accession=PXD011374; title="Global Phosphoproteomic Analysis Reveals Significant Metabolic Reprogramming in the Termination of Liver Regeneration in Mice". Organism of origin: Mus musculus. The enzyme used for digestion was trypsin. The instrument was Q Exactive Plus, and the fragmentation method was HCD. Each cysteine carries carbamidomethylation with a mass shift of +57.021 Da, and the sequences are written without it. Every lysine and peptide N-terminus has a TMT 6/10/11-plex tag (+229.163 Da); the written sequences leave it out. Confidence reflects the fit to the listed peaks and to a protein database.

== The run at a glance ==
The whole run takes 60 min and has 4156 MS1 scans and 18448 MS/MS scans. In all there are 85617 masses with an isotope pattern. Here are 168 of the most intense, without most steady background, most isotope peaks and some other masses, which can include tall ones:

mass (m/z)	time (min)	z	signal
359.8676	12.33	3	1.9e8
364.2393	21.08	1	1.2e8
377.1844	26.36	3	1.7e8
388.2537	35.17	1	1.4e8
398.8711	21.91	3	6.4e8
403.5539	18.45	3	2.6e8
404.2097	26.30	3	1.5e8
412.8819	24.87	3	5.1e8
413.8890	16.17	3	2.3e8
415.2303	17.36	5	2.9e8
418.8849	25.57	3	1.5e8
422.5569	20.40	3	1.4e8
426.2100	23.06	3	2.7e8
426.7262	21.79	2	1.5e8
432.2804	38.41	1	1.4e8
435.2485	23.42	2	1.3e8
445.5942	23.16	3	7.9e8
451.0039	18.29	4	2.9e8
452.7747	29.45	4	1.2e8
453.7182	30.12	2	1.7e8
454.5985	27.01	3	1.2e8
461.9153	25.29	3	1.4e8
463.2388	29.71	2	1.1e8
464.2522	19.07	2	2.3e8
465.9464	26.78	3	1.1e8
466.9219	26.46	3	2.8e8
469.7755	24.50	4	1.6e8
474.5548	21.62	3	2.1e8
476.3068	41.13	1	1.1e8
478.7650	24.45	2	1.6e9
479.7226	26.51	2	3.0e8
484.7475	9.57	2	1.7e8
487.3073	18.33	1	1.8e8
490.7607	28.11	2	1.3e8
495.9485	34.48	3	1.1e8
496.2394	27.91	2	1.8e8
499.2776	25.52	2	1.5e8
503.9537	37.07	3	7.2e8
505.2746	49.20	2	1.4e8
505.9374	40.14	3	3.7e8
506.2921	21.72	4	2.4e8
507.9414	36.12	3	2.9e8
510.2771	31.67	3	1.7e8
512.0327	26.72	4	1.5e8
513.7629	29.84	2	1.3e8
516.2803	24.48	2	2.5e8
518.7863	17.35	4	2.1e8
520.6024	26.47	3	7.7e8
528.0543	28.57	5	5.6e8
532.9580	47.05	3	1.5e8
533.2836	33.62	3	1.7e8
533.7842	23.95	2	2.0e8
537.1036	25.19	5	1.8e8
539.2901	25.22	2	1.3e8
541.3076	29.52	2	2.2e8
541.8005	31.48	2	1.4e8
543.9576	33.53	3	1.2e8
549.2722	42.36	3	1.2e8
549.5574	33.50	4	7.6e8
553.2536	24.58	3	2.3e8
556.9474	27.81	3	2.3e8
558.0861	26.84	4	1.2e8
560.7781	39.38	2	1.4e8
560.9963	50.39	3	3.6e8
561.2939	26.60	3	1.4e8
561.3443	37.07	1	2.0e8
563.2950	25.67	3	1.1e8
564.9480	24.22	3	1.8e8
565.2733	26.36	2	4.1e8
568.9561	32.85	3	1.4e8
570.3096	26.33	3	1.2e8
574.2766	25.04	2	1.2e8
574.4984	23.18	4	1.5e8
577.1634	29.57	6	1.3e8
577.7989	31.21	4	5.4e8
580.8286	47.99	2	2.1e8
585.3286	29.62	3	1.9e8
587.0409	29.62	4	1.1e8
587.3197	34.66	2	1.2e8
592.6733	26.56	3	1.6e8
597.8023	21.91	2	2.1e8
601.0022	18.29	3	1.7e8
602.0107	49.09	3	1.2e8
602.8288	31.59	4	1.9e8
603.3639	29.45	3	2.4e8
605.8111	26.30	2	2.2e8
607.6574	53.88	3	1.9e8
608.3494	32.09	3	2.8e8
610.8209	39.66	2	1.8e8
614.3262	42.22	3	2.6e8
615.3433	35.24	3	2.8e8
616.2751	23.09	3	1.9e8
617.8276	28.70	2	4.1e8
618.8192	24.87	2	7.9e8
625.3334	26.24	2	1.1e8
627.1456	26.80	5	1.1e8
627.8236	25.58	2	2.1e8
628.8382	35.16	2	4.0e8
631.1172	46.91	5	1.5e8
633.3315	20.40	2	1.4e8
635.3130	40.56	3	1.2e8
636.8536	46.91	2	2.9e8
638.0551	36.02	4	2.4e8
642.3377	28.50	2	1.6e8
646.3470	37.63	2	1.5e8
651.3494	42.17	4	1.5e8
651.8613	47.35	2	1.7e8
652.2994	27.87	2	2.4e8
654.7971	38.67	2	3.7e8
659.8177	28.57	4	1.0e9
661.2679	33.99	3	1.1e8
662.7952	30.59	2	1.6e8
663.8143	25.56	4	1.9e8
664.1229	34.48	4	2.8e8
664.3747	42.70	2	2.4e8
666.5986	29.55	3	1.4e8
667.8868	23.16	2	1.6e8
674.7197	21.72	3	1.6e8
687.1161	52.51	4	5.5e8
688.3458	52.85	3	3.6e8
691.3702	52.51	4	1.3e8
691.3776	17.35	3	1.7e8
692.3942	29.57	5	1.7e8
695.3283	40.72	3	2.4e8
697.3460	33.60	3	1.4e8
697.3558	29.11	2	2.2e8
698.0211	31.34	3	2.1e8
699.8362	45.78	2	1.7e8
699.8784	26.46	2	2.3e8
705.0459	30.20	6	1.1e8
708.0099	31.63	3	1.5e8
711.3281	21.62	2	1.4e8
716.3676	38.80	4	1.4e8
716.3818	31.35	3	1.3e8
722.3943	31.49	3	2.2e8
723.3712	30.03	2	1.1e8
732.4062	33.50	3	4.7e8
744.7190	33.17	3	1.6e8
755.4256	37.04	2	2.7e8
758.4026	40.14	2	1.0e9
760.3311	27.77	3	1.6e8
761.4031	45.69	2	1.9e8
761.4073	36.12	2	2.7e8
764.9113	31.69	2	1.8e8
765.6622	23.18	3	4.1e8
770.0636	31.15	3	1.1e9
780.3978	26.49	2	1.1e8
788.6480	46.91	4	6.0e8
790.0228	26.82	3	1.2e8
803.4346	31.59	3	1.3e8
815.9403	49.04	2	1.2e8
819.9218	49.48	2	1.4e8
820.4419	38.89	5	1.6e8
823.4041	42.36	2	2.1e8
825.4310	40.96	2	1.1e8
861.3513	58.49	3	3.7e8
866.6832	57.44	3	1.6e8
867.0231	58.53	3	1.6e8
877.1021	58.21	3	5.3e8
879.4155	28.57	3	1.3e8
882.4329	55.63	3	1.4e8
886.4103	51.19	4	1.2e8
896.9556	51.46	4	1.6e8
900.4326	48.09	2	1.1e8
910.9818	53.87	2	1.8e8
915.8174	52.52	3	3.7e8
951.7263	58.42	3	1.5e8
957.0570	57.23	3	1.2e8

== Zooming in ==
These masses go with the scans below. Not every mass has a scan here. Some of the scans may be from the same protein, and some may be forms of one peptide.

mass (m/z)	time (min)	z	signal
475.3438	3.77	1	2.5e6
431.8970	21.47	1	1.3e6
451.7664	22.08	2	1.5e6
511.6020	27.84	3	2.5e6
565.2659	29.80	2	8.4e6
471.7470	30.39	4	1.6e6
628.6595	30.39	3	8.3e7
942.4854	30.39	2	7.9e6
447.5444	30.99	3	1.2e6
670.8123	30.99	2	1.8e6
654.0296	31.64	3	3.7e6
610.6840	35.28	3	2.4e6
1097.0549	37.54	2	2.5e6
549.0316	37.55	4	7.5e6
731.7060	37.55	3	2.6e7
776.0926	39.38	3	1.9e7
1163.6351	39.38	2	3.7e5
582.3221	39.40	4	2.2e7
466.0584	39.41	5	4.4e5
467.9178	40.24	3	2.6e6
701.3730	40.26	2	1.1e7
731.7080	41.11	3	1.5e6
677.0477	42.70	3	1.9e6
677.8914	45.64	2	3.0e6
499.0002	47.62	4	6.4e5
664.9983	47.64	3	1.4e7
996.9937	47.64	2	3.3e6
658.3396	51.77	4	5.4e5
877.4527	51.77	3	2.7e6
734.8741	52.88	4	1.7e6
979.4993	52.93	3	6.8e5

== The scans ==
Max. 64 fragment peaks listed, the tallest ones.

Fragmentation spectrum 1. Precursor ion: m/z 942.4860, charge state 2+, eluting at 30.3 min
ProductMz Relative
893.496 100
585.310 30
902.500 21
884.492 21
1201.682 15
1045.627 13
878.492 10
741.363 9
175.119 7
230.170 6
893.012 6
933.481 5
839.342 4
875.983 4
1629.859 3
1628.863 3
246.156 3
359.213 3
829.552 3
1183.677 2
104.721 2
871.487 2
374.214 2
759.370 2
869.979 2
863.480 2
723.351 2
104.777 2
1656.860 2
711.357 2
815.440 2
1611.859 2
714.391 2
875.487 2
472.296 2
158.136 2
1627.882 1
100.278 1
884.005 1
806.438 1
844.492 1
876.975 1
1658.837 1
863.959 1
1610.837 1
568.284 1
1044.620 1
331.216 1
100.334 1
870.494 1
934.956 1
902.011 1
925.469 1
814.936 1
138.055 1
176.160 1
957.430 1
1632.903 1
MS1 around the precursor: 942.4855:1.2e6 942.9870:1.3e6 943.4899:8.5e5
Matched peaks: 175.119: y1, 246.156: y2, 374.214: y3, 585.310: y5, 839.342: y7, 359.213: b1, 472.296: b2, 829.552: b3, 1045.627: b5, 568.284: y5-NH3, 741.363: y7-H3PO4, 957.430: y9-H3PO4, 714.391: y11-H3PO4²⁺, 1201.682: b7-H3PO4, 1611.859: b11-H3PO4, 806.438: b11-H3PO4²⁺, 331.216: a1, 893.496: prec-H3PO4²⁺, 933.481: prec-H2O²⁺, 230.170: cleaved tag
Interpretation: ELKTDSS[+79.9663]PNQAR (0.95) / ELKTDS[+79.9663]SPNQAR (0.05)
Protein: Polypyrimidine tract-binding protein 1 (Ptbp1, P17225)

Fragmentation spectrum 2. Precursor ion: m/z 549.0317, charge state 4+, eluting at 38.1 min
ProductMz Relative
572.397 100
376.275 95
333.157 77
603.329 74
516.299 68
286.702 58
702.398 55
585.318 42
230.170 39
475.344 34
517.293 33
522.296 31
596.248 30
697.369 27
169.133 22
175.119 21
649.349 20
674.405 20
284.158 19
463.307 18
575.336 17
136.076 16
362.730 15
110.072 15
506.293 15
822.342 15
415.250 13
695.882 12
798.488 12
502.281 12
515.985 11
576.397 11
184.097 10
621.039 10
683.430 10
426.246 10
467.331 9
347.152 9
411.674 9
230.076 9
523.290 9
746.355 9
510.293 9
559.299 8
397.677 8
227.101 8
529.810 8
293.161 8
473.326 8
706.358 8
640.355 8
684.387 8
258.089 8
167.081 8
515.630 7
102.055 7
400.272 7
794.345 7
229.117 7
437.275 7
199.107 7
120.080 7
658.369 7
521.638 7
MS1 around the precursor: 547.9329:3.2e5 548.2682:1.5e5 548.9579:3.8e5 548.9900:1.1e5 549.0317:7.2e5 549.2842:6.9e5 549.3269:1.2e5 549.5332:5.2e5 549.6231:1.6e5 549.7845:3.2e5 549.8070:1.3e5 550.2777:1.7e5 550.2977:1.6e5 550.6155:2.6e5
Matched peaks: 376.275: y1, 475.344: y2, 572.397: y3, 286.702: y3²⁺, 798.488: y5, 746.355: y11²⁺, 415.250: b2, 502.281: b3, 603.329: b4, 702.398: b5, 683.430: y4-H2O, 697.369: y11-H3PO4²⁺, 585.318: b4-H2O, 684.387: b5-H2O, 575.336: a4, 674.405: a5, 199.107: int. PE-CO, 227.101: int. PE, 258.089: int. PC, 102.055: imm E, 230.170: cleaved tag
Interpretation: GQSTVPPCTAS[+79.9663]PEPVK (0.80) / GQSTVPPCT[+79.9663]ASPEPVK (0.15)
Protein: Microtubule-associated protein 4 (Map4, P27546)

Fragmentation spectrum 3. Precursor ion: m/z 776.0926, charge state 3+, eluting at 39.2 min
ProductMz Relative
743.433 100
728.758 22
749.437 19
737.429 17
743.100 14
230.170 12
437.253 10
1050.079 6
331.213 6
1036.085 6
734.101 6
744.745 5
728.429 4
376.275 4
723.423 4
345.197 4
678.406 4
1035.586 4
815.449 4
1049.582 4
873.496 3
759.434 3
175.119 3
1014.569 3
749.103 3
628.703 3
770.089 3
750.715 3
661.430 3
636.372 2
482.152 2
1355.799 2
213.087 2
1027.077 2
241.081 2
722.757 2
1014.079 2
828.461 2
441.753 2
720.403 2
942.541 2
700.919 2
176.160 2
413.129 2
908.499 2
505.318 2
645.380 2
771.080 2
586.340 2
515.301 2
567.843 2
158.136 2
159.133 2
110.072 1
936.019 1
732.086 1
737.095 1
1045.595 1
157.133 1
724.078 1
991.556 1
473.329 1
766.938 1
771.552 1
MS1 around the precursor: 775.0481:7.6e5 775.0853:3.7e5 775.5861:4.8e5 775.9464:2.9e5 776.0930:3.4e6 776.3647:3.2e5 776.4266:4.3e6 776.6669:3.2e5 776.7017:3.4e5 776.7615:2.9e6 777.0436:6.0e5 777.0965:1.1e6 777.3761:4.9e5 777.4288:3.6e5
Matched peaks: 376.275: y1, 505.318: y2, 331.213: y3²⁺, 873.496: y5, 437.253: y5²⁺, 345.197: b1, 515.301: b3, 586.340: b4, 828.461: b6, 700.919: y8-H3PO4²⁺, 942.541: y13-H3PO4²⁺, 1355.799: b9-H3PO4, 678.406: b9-H3PO4²⁺, 743.433: prec-H3PO4³⁺, 770.089: prec-H2O³⁺, 213.087: int. PD, 230.170: cleaved tag
Interpretation: DGLALEKTS[+79.9663]PDREK (0.90) / DGLALEKT[+79.9663]SPDREK (0.10)
Protein: Arginine/serine-rich coiled-coil protein 2 (Rsrc2, S4R2L4)

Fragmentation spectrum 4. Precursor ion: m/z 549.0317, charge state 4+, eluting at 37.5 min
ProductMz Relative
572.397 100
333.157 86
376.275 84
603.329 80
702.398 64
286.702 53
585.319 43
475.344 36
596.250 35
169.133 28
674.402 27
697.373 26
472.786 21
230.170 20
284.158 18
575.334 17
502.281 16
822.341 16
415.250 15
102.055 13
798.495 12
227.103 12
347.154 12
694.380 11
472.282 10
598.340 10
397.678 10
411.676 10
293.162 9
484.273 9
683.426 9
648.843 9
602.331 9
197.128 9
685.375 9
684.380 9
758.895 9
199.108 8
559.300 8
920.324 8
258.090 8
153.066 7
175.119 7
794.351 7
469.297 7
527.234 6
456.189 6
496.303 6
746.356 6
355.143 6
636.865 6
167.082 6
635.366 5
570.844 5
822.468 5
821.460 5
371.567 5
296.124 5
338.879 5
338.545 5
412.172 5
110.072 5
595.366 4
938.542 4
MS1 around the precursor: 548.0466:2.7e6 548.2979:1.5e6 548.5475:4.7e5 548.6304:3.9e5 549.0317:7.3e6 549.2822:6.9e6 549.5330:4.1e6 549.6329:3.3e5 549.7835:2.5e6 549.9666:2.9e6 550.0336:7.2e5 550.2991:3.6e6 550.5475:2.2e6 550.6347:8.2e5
Matched peaks: 376.275: y1, 475.344: y2, 572.397: y3, 286.702: y3²⁺, 798.495: y5, 746.356: y11²⁺, 415.250: b2, 502.281: b3, 603.329: b4, 702.398: b5, 683.426: y4-H2O, 938.542: y7-H3PO4, 648.843: y10-H3PO4²⁺, 697.373: y11-H3PO4²⁺, 484.273: b3-H2O, 585.319: b4-H2O, 685.375: b5-NH3, 575.334: a4, 674.402: a5, 169.133: int. VP-CO, 197.128: int. VP, 199.108: int. PE-CO, 227.103: int. PE, 258.090: int. PC, 355.143: int. PPC, 456.189: int. PPCT, 102.055: imm E, 230.170: cleaved tag
Interpretation: GQSTVPPCTAS[+79.9663]PEPVK (0.90) / GQSTVPPCT[+79.9663]ASPEPVK (0.10)
Protein: Microtubule-associated protein 4 (Map4, P27546)

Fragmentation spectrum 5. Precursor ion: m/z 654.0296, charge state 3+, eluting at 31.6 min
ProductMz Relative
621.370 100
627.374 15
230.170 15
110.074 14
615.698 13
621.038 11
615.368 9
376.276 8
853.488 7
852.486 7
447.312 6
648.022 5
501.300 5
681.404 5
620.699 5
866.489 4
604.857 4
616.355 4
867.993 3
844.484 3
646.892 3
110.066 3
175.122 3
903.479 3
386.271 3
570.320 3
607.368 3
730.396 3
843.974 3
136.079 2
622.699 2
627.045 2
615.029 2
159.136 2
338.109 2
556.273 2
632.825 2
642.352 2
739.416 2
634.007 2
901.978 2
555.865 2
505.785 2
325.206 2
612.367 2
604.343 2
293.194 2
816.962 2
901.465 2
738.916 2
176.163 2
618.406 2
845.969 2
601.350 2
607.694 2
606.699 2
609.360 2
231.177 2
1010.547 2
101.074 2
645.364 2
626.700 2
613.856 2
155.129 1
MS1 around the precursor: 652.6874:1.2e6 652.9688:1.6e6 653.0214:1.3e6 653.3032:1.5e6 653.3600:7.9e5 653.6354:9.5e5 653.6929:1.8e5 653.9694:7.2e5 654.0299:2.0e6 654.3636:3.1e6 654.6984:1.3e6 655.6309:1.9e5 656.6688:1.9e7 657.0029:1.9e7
Matched peaks: 376.276: y1, 618.406: y3, 646.892: y7²⁺, 730.396: y8²⁺, 386.271: b1, 501.300: b2, 681.404: y8-H3PO4²⁺, 738.916: y9-H3PO4²⁺, 570.320: b3-H3PO4, 621.370: prec-H3PO4³⁺, 648.022: prec-H2O³⁺, 230.170: cleaved tag, 739.416: y9-H3PO4²⁺ isotope
Interpretation: RDS[+79.9663]KSTELEK (0.75) / RDSKS[+79.9663]TELEK (0.15) / RDSKST[+79.9663]ELEK (0.05)
Protein: Rho guanine nucleotide exchange factor TIAM2 (Tiam2, Q6ZPF3)

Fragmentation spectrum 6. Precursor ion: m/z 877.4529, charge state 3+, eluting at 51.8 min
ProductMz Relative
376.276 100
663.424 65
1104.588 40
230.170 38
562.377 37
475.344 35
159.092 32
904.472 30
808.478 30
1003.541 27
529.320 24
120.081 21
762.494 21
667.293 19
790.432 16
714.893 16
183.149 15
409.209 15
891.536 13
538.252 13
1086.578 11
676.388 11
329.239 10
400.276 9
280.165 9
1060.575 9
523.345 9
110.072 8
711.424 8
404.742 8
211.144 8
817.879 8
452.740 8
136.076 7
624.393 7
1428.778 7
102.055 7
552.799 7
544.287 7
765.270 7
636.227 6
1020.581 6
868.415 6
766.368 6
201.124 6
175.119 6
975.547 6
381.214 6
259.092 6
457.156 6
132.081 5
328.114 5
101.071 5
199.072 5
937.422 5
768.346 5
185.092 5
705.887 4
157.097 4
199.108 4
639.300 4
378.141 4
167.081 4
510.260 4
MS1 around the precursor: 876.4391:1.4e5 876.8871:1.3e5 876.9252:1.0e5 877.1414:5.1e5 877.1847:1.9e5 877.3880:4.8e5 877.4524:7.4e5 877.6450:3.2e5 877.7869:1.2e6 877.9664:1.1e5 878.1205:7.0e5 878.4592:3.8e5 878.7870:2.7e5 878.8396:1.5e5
Matched peaks: 376.276: y1, 475.344: y2, 562.377: y3, 663.424: y4, 762.494: y5, 891.536: y6, 1020.581: y7, 329.239: b1, 400.276: b2, 529.320: b3, 676.388: b4, 790.432: b5, 904.472: b6, 1003.541: b7, 1104.588: b8, 1428.778: y11-H3PO4, 714.893: y11-H3PO4²⁺, 1086.578: b8-H2O, 975.547: a7, 183.149: int. PL-CO, 199.108: int. TP, 201.124: int. VT, 211.144: int. PL, 259.092: int. EE, 378.141: int. PLS[+79.9663], 636.227: int. PLS[+79.9663]EE, 765.270: int. PLS[+79.9663]EEE, 102.055: imm E, 120.081: imm F, 230.170: cleaved tag
Interpretation: VAEFNNVTPLS[+79.9663]EEEVTSVK (0.99)
Protein: Microtubule-associated protein 4 (Map4, P27546)

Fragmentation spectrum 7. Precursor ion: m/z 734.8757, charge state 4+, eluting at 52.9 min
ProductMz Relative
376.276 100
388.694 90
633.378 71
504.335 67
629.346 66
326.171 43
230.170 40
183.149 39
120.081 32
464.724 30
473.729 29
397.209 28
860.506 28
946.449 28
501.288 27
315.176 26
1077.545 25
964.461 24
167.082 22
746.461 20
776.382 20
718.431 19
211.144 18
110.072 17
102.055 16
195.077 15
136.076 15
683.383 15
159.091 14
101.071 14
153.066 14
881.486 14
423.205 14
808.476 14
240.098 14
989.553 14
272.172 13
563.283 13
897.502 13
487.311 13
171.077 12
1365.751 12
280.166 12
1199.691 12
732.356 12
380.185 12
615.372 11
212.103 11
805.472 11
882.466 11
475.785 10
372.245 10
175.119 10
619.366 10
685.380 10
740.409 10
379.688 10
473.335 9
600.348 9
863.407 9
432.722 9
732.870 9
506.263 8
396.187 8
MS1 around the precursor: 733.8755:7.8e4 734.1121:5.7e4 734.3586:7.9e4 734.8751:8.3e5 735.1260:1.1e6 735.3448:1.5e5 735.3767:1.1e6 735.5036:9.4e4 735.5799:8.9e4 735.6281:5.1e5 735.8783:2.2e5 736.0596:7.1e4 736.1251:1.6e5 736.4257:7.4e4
Matched peaks: 376.276: y1, 504.335: y2, 633.378: y3, 746.461: y4, 860.506: y5, 989.553: y6, 1199.691: y8, 600.348: y8²⁺, 372.245: b2, 501.288: b3, 629.346: b4, 776.382: b5, 863.407: b6, 964.461: b7, 1077.545: b8, 487.311: y2-NH3, 615.372: y3-H2O, 1365.751: y10-H3PO4, 683.383: y10-H3PO4²⁺, 881.486: y14-H3PO4²⁺, 946.449: b7-H2O, 183.149: int. LP-CO, 211.144: int. LP, 326.171: int. PID, 397.209: int. PIDA, 101.071: imm Q, 102.055: imm E, 230.170: cleaved tag
Interpretation: AAEQM[+15.9949]STLPIDAPS[+79.9663]PLENLEQK (0.99)
Protein: Microtubule-associated protein 4 (Map4, P27546)

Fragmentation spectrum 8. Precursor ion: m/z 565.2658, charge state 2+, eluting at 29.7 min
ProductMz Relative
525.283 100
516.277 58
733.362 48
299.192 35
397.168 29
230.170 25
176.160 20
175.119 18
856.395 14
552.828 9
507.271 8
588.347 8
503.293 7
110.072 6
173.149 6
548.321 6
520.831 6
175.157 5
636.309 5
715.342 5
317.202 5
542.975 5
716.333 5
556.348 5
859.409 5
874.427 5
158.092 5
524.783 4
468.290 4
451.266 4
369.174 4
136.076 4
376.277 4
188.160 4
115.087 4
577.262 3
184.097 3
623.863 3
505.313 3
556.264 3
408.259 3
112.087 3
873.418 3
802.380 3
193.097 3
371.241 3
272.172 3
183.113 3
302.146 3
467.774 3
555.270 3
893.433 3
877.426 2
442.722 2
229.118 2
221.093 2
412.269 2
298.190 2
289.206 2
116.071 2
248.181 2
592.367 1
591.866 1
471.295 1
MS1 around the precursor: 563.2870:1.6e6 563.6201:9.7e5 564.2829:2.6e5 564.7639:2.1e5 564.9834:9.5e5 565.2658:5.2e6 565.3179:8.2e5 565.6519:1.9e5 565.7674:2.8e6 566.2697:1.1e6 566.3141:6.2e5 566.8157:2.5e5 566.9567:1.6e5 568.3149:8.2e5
Matched peaks: 175.119: y1, 636.309: y6, 733.362: y7, 397.168: b1, 158.092: y1-NH3, 302.146: y3-NH3, 715.342: y7-H2O, 716.333: y7-NH3, 369.174: a1, 516.277: prec-H3PO4²⁺, 556.264: prec-H2O²⁺, 112.087: imm R-NH3, 136.076: imm Y, 230.170: cleaved tag
Interpretation: S[+79.9663]PPGYGSR (0.90)
Protein: Histone RNA hairpin-binding protein (Slbp, P97440)

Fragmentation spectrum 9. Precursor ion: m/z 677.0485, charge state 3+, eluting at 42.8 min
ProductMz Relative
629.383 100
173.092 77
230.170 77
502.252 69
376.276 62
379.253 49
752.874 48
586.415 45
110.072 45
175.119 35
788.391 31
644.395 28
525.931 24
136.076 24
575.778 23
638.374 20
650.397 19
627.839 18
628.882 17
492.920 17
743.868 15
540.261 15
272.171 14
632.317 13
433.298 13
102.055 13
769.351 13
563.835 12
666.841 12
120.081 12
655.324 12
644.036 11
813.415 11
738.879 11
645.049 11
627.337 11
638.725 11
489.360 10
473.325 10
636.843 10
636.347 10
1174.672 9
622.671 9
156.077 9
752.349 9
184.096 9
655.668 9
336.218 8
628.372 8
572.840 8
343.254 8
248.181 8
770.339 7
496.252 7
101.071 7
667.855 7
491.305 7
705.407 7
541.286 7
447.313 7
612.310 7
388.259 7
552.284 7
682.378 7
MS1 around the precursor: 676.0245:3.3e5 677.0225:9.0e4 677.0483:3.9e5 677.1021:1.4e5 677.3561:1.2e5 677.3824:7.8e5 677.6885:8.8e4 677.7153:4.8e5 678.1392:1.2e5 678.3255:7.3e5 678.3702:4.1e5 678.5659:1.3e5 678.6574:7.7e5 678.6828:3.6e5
Matched peaks: 376.276: y1, 489.360: y2, 586.415: y3, 1174.672: y8, 541.286: b5²⁺, 379.253: b3-H3PO4²⁺, 644.395: prec-H3PO4³⁺, 101.071: imm Q, 102.055: imm E, 120.081: imm F, 230.170: cleaved tag
Interpretation: KTS[+79.9663]PEFSQPLK (0.95)
Protein: Thioredoxin-related transmembrane protein 1 (Tmx1, Q8VBT0)

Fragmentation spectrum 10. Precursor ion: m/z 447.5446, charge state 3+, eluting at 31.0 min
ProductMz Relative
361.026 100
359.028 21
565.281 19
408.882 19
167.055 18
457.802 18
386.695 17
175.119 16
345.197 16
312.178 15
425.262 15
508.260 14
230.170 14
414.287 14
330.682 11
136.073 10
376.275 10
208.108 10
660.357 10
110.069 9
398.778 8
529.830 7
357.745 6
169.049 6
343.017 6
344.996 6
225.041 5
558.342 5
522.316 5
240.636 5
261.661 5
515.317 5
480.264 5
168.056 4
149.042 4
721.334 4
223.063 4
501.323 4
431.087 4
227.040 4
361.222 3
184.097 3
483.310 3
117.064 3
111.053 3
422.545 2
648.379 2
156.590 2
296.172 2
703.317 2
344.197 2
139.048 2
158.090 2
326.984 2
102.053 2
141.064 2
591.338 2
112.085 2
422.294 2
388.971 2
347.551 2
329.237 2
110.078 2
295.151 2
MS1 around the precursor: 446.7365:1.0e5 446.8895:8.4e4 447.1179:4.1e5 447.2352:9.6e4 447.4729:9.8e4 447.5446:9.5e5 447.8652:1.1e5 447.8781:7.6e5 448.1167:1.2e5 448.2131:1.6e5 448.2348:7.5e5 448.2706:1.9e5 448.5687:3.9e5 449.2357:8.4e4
Matched peaks: 175.119: y1, 312.178: y2, 156.590: y2²⁺, 425.262: y3, 522.316: y4, 261.661: y4²⁺, 345.197: b1, 508.260: b2, 565.281: b3, 158.090: y1-NH3, 295.151: y2-NH3, 591.338: y5-H3PO4, 296.172: y5-H3PO4²⁺, 721.334: b5-H3PO4, 480.264: a2, 110.069: imm H, 136.073: imm Y, 230.170: cleaved tag
Interpretation: DYGSS[+79.9663]PLHR (0.98)
Protein: Polypyrimidine tract-binding protein 1 (Ptbp1, P17225)

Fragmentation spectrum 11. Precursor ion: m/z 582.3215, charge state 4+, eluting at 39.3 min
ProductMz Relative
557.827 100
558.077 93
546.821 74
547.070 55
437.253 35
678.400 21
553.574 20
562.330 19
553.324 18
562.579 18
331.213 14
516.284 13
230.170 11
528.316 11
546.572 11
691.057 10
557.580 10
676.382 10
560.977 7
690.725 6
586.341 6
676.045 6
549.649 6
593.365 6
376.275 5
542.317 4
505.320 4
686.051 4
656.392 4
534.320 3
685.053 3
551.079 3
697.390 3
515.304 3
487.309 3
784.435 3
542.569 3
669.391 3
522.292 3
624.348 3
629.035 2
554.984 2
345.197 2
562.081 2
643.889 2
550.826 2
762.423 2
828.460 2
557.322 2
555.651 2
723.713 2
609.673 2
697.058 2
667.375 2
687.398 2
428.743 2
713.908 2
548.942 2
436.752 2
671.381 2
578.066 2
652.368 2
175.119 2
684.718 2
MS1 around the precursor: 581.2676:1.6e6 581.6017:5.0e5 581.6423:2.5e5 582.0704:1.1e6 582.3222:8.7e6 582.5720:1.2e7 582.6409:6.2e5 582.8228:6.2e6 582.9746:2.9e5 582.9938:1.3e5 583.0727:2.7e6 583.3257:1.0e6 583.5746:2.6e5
The same neutral mass as scan 3, at another charge and at about the same time. Shared peaks include that scan's b1, b3, b4, b6, y1, y2, y3²⁺ and y5²⁺.
Matched peaks: 376.275: y1, 505.320: y2, 331.213: y3²⁺, 437.253: y5²⁺, 345.197: b1, 515.304: b3, 586.341: b4, 828.460: b6, 593.365: b7²⁺, 643.889: b8²⁺, 428.743: y5-NH3²⁺, 522.292: y7-H3PO4²⁺, 678.400: b9-H3PO4²⁺, 784.435: b11-H3PO4²⁺, 487.309: a3, 557.827: prec-H3PO4⁴⁺, 578.066: prec-NH3⁴⁺, 230.170: cleaved tag, 558.077: prec-H3PO4⁴⁺ isotope
Interpretation: DGLALEKTS[+79.9663]PDREK (0.95)
Protein: Arginine/serine-rich coiled-coil protein 2 (Rsrc2, S4R2L4)

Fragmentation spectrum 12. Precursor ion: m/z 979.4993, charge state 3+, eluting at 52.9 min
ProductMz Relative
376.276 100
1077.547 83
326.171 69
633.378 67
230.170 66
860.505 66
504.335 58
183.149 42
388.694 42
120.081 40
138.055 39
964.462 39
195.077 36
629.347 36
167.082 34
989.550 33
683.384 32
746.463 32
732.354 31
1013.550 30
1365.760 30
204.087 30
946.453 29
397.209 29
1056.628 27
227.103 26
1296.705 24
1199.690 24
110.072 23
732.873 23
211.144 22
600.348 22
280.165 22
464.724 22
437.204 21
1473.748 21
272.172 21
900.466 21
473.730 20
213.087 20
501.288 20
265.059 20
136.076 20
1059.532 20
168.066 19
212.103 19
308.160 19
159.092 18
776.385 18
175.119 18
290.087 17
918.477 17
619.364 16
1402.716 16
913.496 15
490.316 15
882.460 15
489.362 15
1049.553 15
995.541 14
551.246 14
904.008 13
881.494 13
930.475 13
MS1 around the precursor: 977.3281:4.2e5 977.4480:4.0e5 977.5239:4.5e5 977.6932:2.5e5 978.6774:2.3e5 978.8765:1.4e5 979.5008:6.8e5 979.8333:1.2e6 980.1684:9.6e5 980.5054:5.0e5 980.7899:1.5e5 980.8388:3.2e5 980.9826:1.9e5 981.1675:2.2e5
Same neutral mass as scan 7, in a different charge state and at about the same time. Shared peaks include scan 7's y1, y2, y3, y4, y5, y6, y8 and y8²⁺.
Matched peaks: 376.276: y1, 504.335: y2, 633.378: y3, 746.463: y4, 860.505: y5, 989.550: y6, 1199.690: y8, 600.348: y8²⁺, 930.475: y14²⁺, 501.288: b3, 629.347: b4, 776.385: b5, 964.462: b7, 1077.547: b8, 1402.716: b11, 1473.748: b12, 1365.760: y10-H3PO4, 683.384: y10-H3PO4²⁺, 900.466: b7-CH4SO, 946.453: b7-H2O, 1013.550: b8-CH4SO, 1059.532: b8-H2O, 1049.553: a8, 183.149: int. LP-CO, 211.144: int. LP, 265.059: int. PS[+79.9663], 326.171: int. PID, 397.209: int. PIDA, 230.170: cleaved tag
Interpretation: AAEQM[+15.9949]STLPIDAPS[+79.9663]PLENLEQK (0.99)
Protein: Microtubule-associated protein 4 (Map4, P27546)

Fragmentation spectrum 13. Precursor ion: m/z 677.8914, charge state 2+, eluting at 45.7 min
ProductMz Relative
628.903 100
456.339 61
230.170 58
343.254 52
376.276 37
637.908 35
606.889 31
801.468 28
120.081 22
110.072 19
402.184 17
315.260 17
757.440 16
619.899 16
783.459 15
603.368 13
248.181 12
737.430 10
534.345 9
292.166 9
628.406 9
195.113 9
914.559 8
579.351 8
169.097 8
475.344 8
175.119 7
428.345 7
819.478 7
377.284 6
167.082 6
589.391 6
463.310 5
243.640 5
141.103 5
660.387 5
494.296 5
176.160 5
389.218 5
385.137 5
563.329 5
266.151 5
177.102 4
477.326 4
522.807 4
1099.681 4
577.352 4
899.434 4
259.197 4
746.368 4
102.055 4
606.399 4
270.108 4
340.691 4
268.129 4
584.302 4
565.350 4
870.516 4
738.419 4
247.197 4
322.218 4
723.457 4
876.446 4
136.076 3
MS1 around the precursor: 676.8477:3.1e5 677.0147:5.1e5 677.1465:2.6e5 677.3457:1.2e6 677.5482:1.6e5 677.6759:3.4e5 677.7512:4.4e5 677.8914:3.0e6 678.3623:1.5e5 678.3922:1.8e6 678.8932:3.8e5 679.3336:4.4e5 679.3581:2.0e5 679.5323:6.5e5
Matched peaks: 376.276: y1, 463.310: y2, 534.345: y3, 343.254: b1, 456.339: b2, 603.368: y4-H3PO4, 801.468: y6-H3PO4, 914.559: y7-H3PO4, 723.457: b5-H3PO4, 315.260: a1, 428.345: a2, 628.903: prec-H3PO4²⁺, 230.170: cleaved tag
Interpretation: IIPTS[+79.9663]ASK (0.95)
Protein: Vesicle-associated membrane protein-associated protein B (Vapb, Q9QY76)

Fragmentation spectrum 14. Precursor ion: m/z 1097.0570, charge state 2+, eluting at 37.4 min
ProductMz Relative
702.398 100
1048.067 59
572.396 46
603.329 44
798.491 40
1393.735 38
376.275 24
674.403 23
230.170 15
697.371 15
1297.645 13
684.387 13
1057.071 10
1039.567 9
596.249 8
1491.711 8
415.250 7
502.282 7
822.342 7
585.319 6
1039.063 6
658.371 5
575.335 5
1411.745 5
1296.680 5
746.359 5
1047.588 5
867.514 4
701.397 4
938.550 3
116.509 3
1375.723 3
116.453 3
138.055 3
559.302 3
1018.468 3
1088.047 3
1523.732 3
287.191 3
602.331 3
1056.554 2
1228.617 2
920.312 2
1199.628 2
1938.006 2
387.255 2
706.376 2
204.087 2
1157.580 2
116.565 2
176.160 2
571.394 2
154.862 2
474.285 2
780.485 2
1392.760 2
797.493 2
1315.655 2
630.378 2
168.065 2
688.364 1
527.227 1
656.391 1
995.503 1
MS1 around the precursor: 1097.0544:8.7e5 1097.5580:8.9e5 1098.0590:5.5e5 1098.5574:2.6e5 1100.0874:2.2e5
The same neutral mass as scan 4, in a different charge state and at about the same time. Recurring here: that scan's b2, b3, b4, b5, y1, y3, y5 and y11²⁺.
Matched peaks: 376.275: y1, 572.396: y3, 798.491: y5, 1491.711: y11, 746.359: y11²⁺, 287.191: b1, 415.250: b2, 502.282: b3, 603.329: b4, 702.398: b5, 1157.580: b9, 1228.617: b10, 780.485: y5-H2O, 867.514: y6-H3PO4, 938.550: y7-H3PO4, 1199.628: y9-H3PO4, 1296.680: y10-H3PO4, 1393.735: y11-H3PO4, 697.371: y11-H3PO4²⁺, 585.319: b4-H2O, 684.387: b5-H2O, 1297.645: b11-H3PO4, 1523.732: b13-H3PO4, 387.255: a2, 474.285: a3, 575.335: a4, 674.403: a5, 1048.067: prec-H3PO4²⁺, 1088.047: prec-H2O²⁺, 527.227: int. PPCTA, 230.170: cleaved tag
Interpretation: GQSTVPPCTAS[+79.9663]PEPVK (0.99)
Protein: Microtubule-associated protein 4 (Map4, P27546)

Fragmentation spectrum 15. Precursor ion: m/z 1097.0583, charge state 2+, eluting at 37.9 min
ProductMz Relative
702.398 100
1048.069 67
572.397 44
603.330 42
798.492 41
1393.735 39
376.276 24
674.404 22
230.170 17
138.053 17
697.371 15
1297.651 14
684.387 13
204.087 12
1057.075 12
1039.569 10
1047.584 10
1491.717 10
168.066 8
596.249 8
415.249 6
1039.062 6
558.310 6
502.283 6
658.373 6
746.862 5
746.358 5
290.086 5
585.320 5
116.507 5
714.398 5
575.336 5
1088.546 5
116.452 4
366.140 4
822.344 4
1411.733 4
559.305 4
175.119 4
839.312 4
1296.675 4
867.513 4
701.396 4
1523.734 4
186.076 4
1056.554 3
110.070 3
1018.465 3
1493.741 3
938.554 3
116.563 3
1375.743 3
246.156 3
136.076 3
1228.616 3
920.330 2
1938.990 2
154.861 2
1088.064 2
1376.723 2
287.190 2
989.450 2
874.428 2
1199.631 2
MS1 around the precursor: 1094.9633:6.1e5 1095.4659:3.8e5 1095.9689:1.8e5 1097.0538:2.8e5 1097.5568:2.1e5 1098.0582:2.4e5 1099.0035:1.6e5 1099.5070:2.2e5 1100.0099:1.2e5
The same precursor as scan 14 and at about the same time. Shared peaks include that scan's b4, b5, b10, y1, y3, y5, y11 and y11²⁺.
Matched peaks: 376.276: y1, 572.397: y3, 798.492: y5, 1491.717: y11, 746.358: y11²⁺, 287.190: b1, 415.249: b2, 502.283: b3, 603.330: b4, 702.398: b5, 1228.616: b10, 867.513: y6-H3PO4, 938.554: y7-H3PO4, 1199.631: y9-H3PO4, 1296.675: y10-H3PO4, 1393.735: y11-H3PO4, 697.371: y11-H3PO4²⁺, 585.320: b4-H2O, 684.387: b5-H2O, 1297.651: b11-H3PO4, 1523.734: b13-H3PO4, 575.336: a4, 674.404: a5, 1048.069: prec-H3PO4²⁺, 1088.546: prec-NH3²⁺, 230.170: cleaved tag, 746.862: y11²⁺ isotope
Interpretation: GQSTVPPCTAS[+79.9663]PEPVK (0.99)
Protein: Microtubule-associated protein 4 (Map4, P27546)

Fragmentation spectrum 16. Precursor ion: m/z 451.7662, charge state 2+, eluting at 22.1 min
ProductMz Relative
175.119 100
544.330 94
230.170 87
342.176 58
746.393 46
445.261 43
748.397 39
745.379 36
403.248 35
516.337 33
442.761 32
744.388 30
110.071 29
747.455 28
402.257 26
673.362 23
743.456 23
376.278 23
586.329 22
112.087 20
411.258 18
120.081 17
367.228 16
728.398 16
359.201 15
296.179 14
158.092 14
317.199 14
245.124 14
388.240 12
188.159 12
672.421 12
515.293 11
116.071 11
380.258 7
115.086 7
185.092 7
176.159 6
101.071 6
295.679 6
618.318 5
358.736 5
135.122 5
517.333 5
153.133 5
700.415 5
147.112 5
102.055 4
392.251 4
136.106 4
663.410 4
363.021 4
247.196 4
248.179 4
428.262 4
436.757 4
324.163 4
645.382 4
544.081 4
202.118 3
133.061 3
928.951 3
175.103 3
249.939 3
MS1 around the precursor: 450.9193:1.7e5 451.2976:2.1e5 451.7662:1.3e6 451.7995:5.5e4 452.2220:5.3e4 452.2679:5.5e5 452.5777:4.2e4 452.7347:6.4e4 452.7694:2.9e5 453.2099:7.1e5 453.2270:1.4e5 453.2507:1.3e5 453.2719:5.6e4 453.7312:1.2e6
Matched peaks: 175.119: y1, 359.201: y3, 515.293: y5, 586.329: y6, 317.199: b1, 388.240: b2, 445.261: b3, 544.330: b4, 158.092: y1-NH3, 245.124: y2-NH3, 342.176: y3-NH3, 516.337: a4, 442.761: prec-H2O²⁺, 112.087: imm R-NH3, 230.170: cleaved tag
Interpretation: SAGVPSR (0.45) / none of these (0.55)
Protein: Polypyrimidine tract-binding protein 1 (Ptbp1, P17225), if the peptide is right

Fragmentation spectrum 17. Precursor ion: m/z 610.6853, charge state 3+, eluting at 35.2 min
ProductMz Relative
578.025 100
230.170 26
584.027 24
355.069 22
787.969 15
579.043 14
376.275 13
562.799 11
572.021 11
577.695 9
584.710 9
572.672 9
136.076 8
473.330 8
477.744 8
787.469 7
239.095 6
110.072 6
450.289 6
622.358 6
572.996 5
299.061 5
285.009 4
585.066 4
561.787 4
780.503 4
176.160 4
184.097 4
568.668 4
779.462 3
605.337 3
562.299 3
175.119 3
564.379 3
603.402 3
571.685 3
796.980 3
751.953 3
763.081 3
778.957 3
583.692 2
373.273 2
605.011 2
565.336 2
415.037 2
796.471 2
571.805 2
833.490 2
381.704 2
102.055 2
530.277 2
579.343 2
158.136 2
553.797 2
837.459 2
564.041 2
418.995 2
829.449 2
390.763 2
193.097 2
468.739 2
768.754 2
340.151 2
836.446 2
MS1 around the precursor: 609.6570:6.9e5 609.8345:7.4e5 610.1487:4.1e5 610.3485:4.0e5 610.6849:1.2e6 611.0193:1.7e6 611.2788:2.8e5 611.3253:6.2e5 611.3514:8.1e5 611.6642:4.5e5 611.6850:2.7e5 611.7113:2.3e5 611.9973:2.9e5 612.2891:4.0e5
Matched peaks: 376.275: y1, 603.402: y3, 833.490: y5, 450.289: b5-H3PO4²⁺, 565.336: b7-H3PO4²⁺, 622.358: b8-H3PO4²⁺, 578.025: prec-H3PO4³⁺, 605.011: prec-NH3³⁺, 102.055: imm E, 230.170: cleaved tag
Interpretation: SKVGS[+79.9663]TENIK (0.75) / S[+79.9663]KVGSTENIK (0.15)
Protein: Microtubule-associated protein 4 (Map4, P27546)

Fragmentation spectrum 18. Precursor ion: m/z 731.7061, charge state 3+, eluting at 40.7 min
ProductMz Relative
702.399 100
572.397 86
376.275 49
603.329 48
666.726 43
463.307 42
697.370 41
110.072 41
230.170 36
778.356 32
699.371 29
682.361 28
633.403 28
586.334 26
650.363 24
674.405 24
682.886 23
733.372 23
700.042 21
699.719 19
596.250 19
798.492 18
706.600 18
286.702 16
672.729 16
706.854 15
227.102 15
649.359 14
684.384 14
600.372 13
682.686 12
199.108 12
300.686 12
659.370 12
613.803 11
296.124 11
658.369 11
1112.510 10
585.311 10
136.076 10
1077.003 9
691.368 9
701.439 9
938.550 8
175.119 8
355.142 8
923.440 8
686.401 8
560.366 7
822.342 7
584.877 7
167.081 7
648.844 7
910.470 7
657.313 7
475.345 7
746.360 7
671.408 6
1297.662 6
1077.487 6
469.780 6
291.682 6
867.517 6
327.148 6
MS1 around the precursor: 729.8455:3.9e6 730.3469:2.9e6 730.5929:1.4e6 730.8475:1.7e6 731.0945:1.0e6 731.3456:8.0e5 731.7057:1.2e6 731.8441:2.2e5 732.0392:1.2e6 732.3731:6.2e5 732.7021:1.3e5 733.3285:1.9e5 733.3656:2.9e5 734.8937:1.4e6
Same neutral mass as scan 4, in a different charge state, but 3 min later. Recurring here: that scan's b4, b5, y1, y2, y3, y3²⁺, y5 and y11²⁺.
Matched peaks: 376.275: y1, 475.345: y2, 572.397: y3, 286.702: y3²⁺, 701.439: y4, 798.492: y5, 746.360: y11²⁺, 603.329: b4, 702.399: b5, 867.517: y6-H3PO4, 938.550: y7-H3PO4, 469.780: y7-H3PO4²⁺, 648.844: y10-H3PO4²⁺, 697.370: y11-H3PO4²⁺, 684.384: b5-H2O, 674.405: a5, 355.142: int. PPC, 230.170: cleaved tag
Interpretation: GQSTVPPCTAS[+79.9663]PEPVK (0.98)
Protein: Microtubule-associated protein 4 (Map4, P27546)

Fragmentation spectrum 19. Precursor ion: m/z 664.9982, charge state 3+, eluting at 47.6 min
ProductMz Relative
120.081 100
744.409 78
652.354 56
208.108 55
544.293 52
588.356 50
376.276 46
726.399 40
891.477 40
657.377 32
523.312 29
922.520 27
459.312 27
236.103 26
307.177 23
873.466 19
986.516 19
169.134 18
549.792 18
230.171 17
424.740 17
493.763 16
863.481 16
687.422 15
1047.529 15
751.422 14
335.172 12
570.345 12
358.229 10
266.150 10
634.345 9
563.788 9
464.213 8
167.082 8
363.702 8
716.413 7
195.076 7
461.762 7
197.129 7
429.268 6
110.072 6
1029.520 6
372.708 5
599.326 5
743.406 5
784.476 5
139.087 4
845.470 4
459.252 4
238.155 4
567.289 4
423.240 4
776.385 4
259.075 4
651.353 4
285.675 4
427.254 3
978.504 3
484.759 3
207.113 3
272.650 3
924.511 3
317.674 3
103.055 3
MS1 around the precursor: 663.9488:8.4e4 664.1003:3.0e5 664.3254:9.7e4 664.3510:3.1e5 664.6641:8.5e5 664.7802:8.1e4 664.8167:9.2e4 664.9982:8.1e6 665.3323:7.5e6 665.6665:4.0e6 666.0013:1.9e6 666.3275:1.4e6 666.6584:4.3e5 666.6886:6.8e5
Matched peaks: 376.276: y1, 523.312: y2, 652.354: y3, 751.422: y4, 424.740: y5²⁺, 358.229: b1, 429.268: b2, 544.293: b3, 657.377: b4, 744.409: b5, 891.477: b6, 978.504: b7, 459.312: y2-CH4SO, 588.356: y3-CH4SO, 634.345: y3-H2O, 317.674: y3-H2O²⁺, 687.422: y4-CH4SO, 784.476: y5-CH4SO, 459.252: y6-H3PO4²⁺, 726.399: b5-H2O, 873.466: b6-H2O, 1047.529: b8-H3PO4, 716.413: a5, 863.481: a6, 169.134: int. PV-CO, 197.129: int. PV, 120.081: imm F, 230.171: cleaved tag
Interpretation: QADLSFSS[+79.9663]PVEM[+15.9949]K (0.99)
Protein: Heterogeneous nuclear ribonucleoproteins C1/C2 (Hnrnpc, Q9Z204)

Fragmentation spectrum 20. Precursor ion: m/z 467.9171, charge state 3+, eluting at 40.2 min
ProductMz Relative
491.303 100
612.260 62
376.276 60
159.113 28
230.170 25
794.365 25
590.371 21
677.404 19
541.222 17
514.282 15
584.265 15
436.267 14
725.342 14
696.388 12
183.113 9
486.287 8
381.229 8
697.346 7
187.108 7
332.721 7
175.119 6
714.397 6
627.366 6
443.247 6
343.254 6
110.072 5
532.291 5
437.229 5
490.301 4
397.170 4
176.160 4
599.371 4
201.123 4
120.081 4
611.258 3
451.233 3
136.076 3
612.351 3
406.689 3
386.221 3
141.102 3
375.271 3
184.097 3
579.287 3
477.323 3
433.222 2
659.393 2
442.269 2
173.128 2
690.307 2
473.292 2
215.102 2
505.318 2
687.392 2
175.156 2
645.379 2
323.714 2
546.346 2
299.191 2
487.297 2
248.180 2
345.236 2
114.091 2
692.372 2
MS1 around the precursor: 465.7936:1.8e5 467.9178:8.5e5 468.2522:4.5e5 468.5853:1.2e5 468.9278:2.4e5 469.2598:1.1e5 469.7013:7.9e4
Matched peaks: 376.276: y1, 491.303: y2, 590.371: y3, 677.404: y4, 397.170: b1, 541.222: b3, 612.260: b4, 725.342: b5, 473.292: y2-H2O, 659.393: y4-H2O, 386.221: b2-H3PO4, 443.247: b3-H3PO4, 514.282: b4-H3PO4, 627.366: b5-H3PO4, 714.397: b6-H3PO4, 794.365: b6-H2O, 584.265: a4, 697.346: a5, 159.113: int. SV-CO, 173.128: int. LS-CO, 183.113: int. LS-H2O, 187.108: int. SV, 201.123: int. LS, 215.102: int. VD, 230.170: cleaved tag
Interpretation: S[+79.9663]SGALSVDK (0.95) / SS[+79.9663]GALSVDK (0.05)
Protein: Microtubule-associated protein 4 (Map4, P27546)

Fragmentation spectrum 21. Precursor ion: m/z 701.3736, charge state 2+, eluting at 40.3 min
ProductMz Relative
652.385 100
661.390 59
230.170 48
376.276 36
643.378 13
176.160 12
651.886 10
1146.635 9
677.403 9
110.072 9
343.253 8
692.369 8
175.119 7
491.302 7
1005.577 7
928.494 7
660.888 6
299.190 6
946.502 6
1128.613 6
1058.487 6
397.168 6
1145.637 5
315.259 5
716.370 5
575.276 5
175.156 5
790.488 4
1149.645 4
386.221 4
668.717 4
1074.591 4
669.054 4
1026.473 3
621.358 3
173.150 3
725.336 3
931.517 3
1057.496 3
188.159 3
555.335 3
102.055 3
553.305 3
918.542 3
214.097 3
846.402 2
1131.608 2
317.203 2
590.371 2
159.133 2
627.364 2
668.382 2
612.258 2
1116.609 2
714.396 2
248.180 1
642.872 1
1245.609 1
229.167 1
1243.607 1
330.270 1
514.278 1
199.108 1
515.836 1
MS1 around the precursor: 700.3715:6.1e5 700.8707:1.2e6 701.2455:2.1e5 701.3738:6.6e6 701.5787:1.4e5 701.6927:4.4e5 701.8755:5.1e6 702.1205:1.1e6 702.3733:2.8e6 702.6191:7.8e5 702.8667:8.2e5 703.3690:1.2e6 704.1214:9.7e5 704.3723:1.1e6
Same neutral mass as scan 20, in a different charge state and at about the same time. Recurring here: scan 20's b1, b4, b5, y1, y2, y3 and y4.
Matched peaks: 376.276: y1, 491.302: y2, 590.371: y3, 677.403: y4, 790.488: y5, 918.542: y7, 1005.577: y8, 397.168: b1, 612.258: b4, 725.336: b5, 1026.473: b8, 386.221: b2-H3PO4, 514.278: b4-H3PO4, 627.364: b5-H3PO4, 714.396: b6-H3PO4, 928.494: b8-H3PO4, 652.385: prec-H3PO4²⁺, 692.369: prec-H2O²⁺, 230.170: cleaved tag
Interpretation: S[+79.9663]SGALSVDK (0.98)
Protein: Microtubule-associated protein 4 (Map4, P27546)

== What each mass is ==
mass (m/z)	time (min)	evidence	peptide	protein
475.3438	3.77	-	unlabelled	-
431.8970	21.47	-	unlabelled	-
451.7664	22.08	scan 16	SAGVPSR (only a guess)	Ptbp1, if the peptide is right
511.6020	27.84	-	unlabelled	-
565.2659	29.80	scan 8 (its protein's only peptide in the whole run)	S[+79.9663]PPGYGSR	Slbp (rests on one peptide)
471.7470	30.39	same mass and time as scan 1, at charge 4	ELKTDSS[+79.9663]PNQAR (site uncertain)	Ptbp1
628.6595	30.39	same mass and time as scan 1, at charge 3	ELKTDSS[+79.9663]PNQAR (site uncertain)	Ptbp1
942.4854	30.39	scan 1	ELKTDSS[+79.9663]PNQAR (site uncertain)	Ptbp1
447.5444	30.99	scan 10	DYGSS[+79.9663]PLHR	Ptbp1
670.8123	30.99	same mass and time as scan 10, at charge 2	DYGSS[+79.9663]PLHR	Ptbp1
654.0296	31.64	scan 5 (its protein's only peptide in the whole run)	RDS[+79.9663]KSTELEK (site uncertain)	Tiam2 (rests on one peptide)
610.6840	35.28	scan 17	SKVGS[+79.9663]TENIK (site uncertain)	Map4
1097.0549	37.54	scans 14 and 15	GQSTVPPCTAS[+79.9663]PEPVK	Map4
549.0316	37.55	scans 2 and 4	GQSTVPPCTAS[+79.9663]PEPVK (site uncertain)	Map4
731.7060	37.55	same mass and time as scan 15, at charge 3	GQSTVPPCTAS[+79.9663]PEPVK	Map4
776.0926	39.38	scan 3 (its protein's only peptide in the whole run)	DGLALEKTS[+79.9663]PDREK (site uncertain)	Rsrc2 (rests on one peptide)
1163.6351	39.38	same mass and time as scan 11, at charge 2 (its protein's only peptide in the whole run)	DGLALEKTS[+79.9663]PDREK	Rsrc2 (rests on one peptide)
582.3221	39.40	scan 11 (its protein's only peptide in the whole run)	DGLALEKTS[+79.9663]PDREK	Rsrc2 (rests on one peptide)
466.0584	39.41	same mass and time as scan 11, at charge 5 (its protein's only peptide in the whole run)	DGLALEKTS[+79.9663]PDREK	Rsrc2 (rests on one peptide)
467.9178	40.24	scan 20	S[+79.9663]SGALSVDK (site uncertain)	Map4
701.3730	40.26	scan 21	S[+79.9663]SGALSVDK	Map4
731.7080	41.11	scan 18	GQSTVPPCTAS[+79.9663]PEPVK	Map4
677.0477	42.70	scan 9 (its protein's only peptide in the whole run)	KTS[+79.9663]PEFSQPLK	Tmx1 (rests on one peptide)
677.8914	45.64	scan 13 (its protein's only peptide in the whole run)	IIPTS[+79.9663]ASK	Vapb (rests on one peptide)
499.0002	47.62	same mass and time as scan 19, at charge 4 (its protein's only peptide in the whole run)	QADLSFSS[+79.9663]PVEM[+15.9949]K	Hnrnpc (rests on one peptide)
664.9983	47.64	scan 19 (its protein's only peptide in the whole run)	QADLSFSS[+79.9663]PVEM[+15.9949]K	Hnrnpc (rests on one peptide)
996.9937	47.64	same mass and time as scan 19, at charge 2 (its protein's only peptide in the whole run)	QADLSFSS[+79.9663]PVEM[+15.9949]K	Hnrnpc (rests on one peptide)
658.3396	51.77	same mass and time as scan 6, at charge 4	VAEFNNVTPLS[+79.9663]EEEVTSVK	Map4
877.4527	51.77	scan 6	VAEFNNVTPLS[+79.9663]EEEVTSVK	Map4
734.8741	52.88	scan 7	AAEQM[+15.9949]STLPIDAPS[+79.9663]PLENLEQK	Map4
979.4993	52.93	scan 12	AAEQM[+15.9949]STLPIDAPS[+79.9663]PLENLEQK	Map4

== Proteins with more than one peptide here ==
- Scans 1 and 10: 2 peptides of Polypyrimidine tract-binding protein 1 (Ptbp1, P17225). These scans cover residues 134-145 and 453-461 of its 555 residues. Scan 16 may belong here too.
- Scans 2, 4, 6, 7, 12, 14, 15, 17, 18, 20 and 21: 5 peptides of Microtubule-associated protein 4 (Map4, P27546). These scans cover residues 496-514, 588-625, 871-879 and 910-919 of its 1125 residues.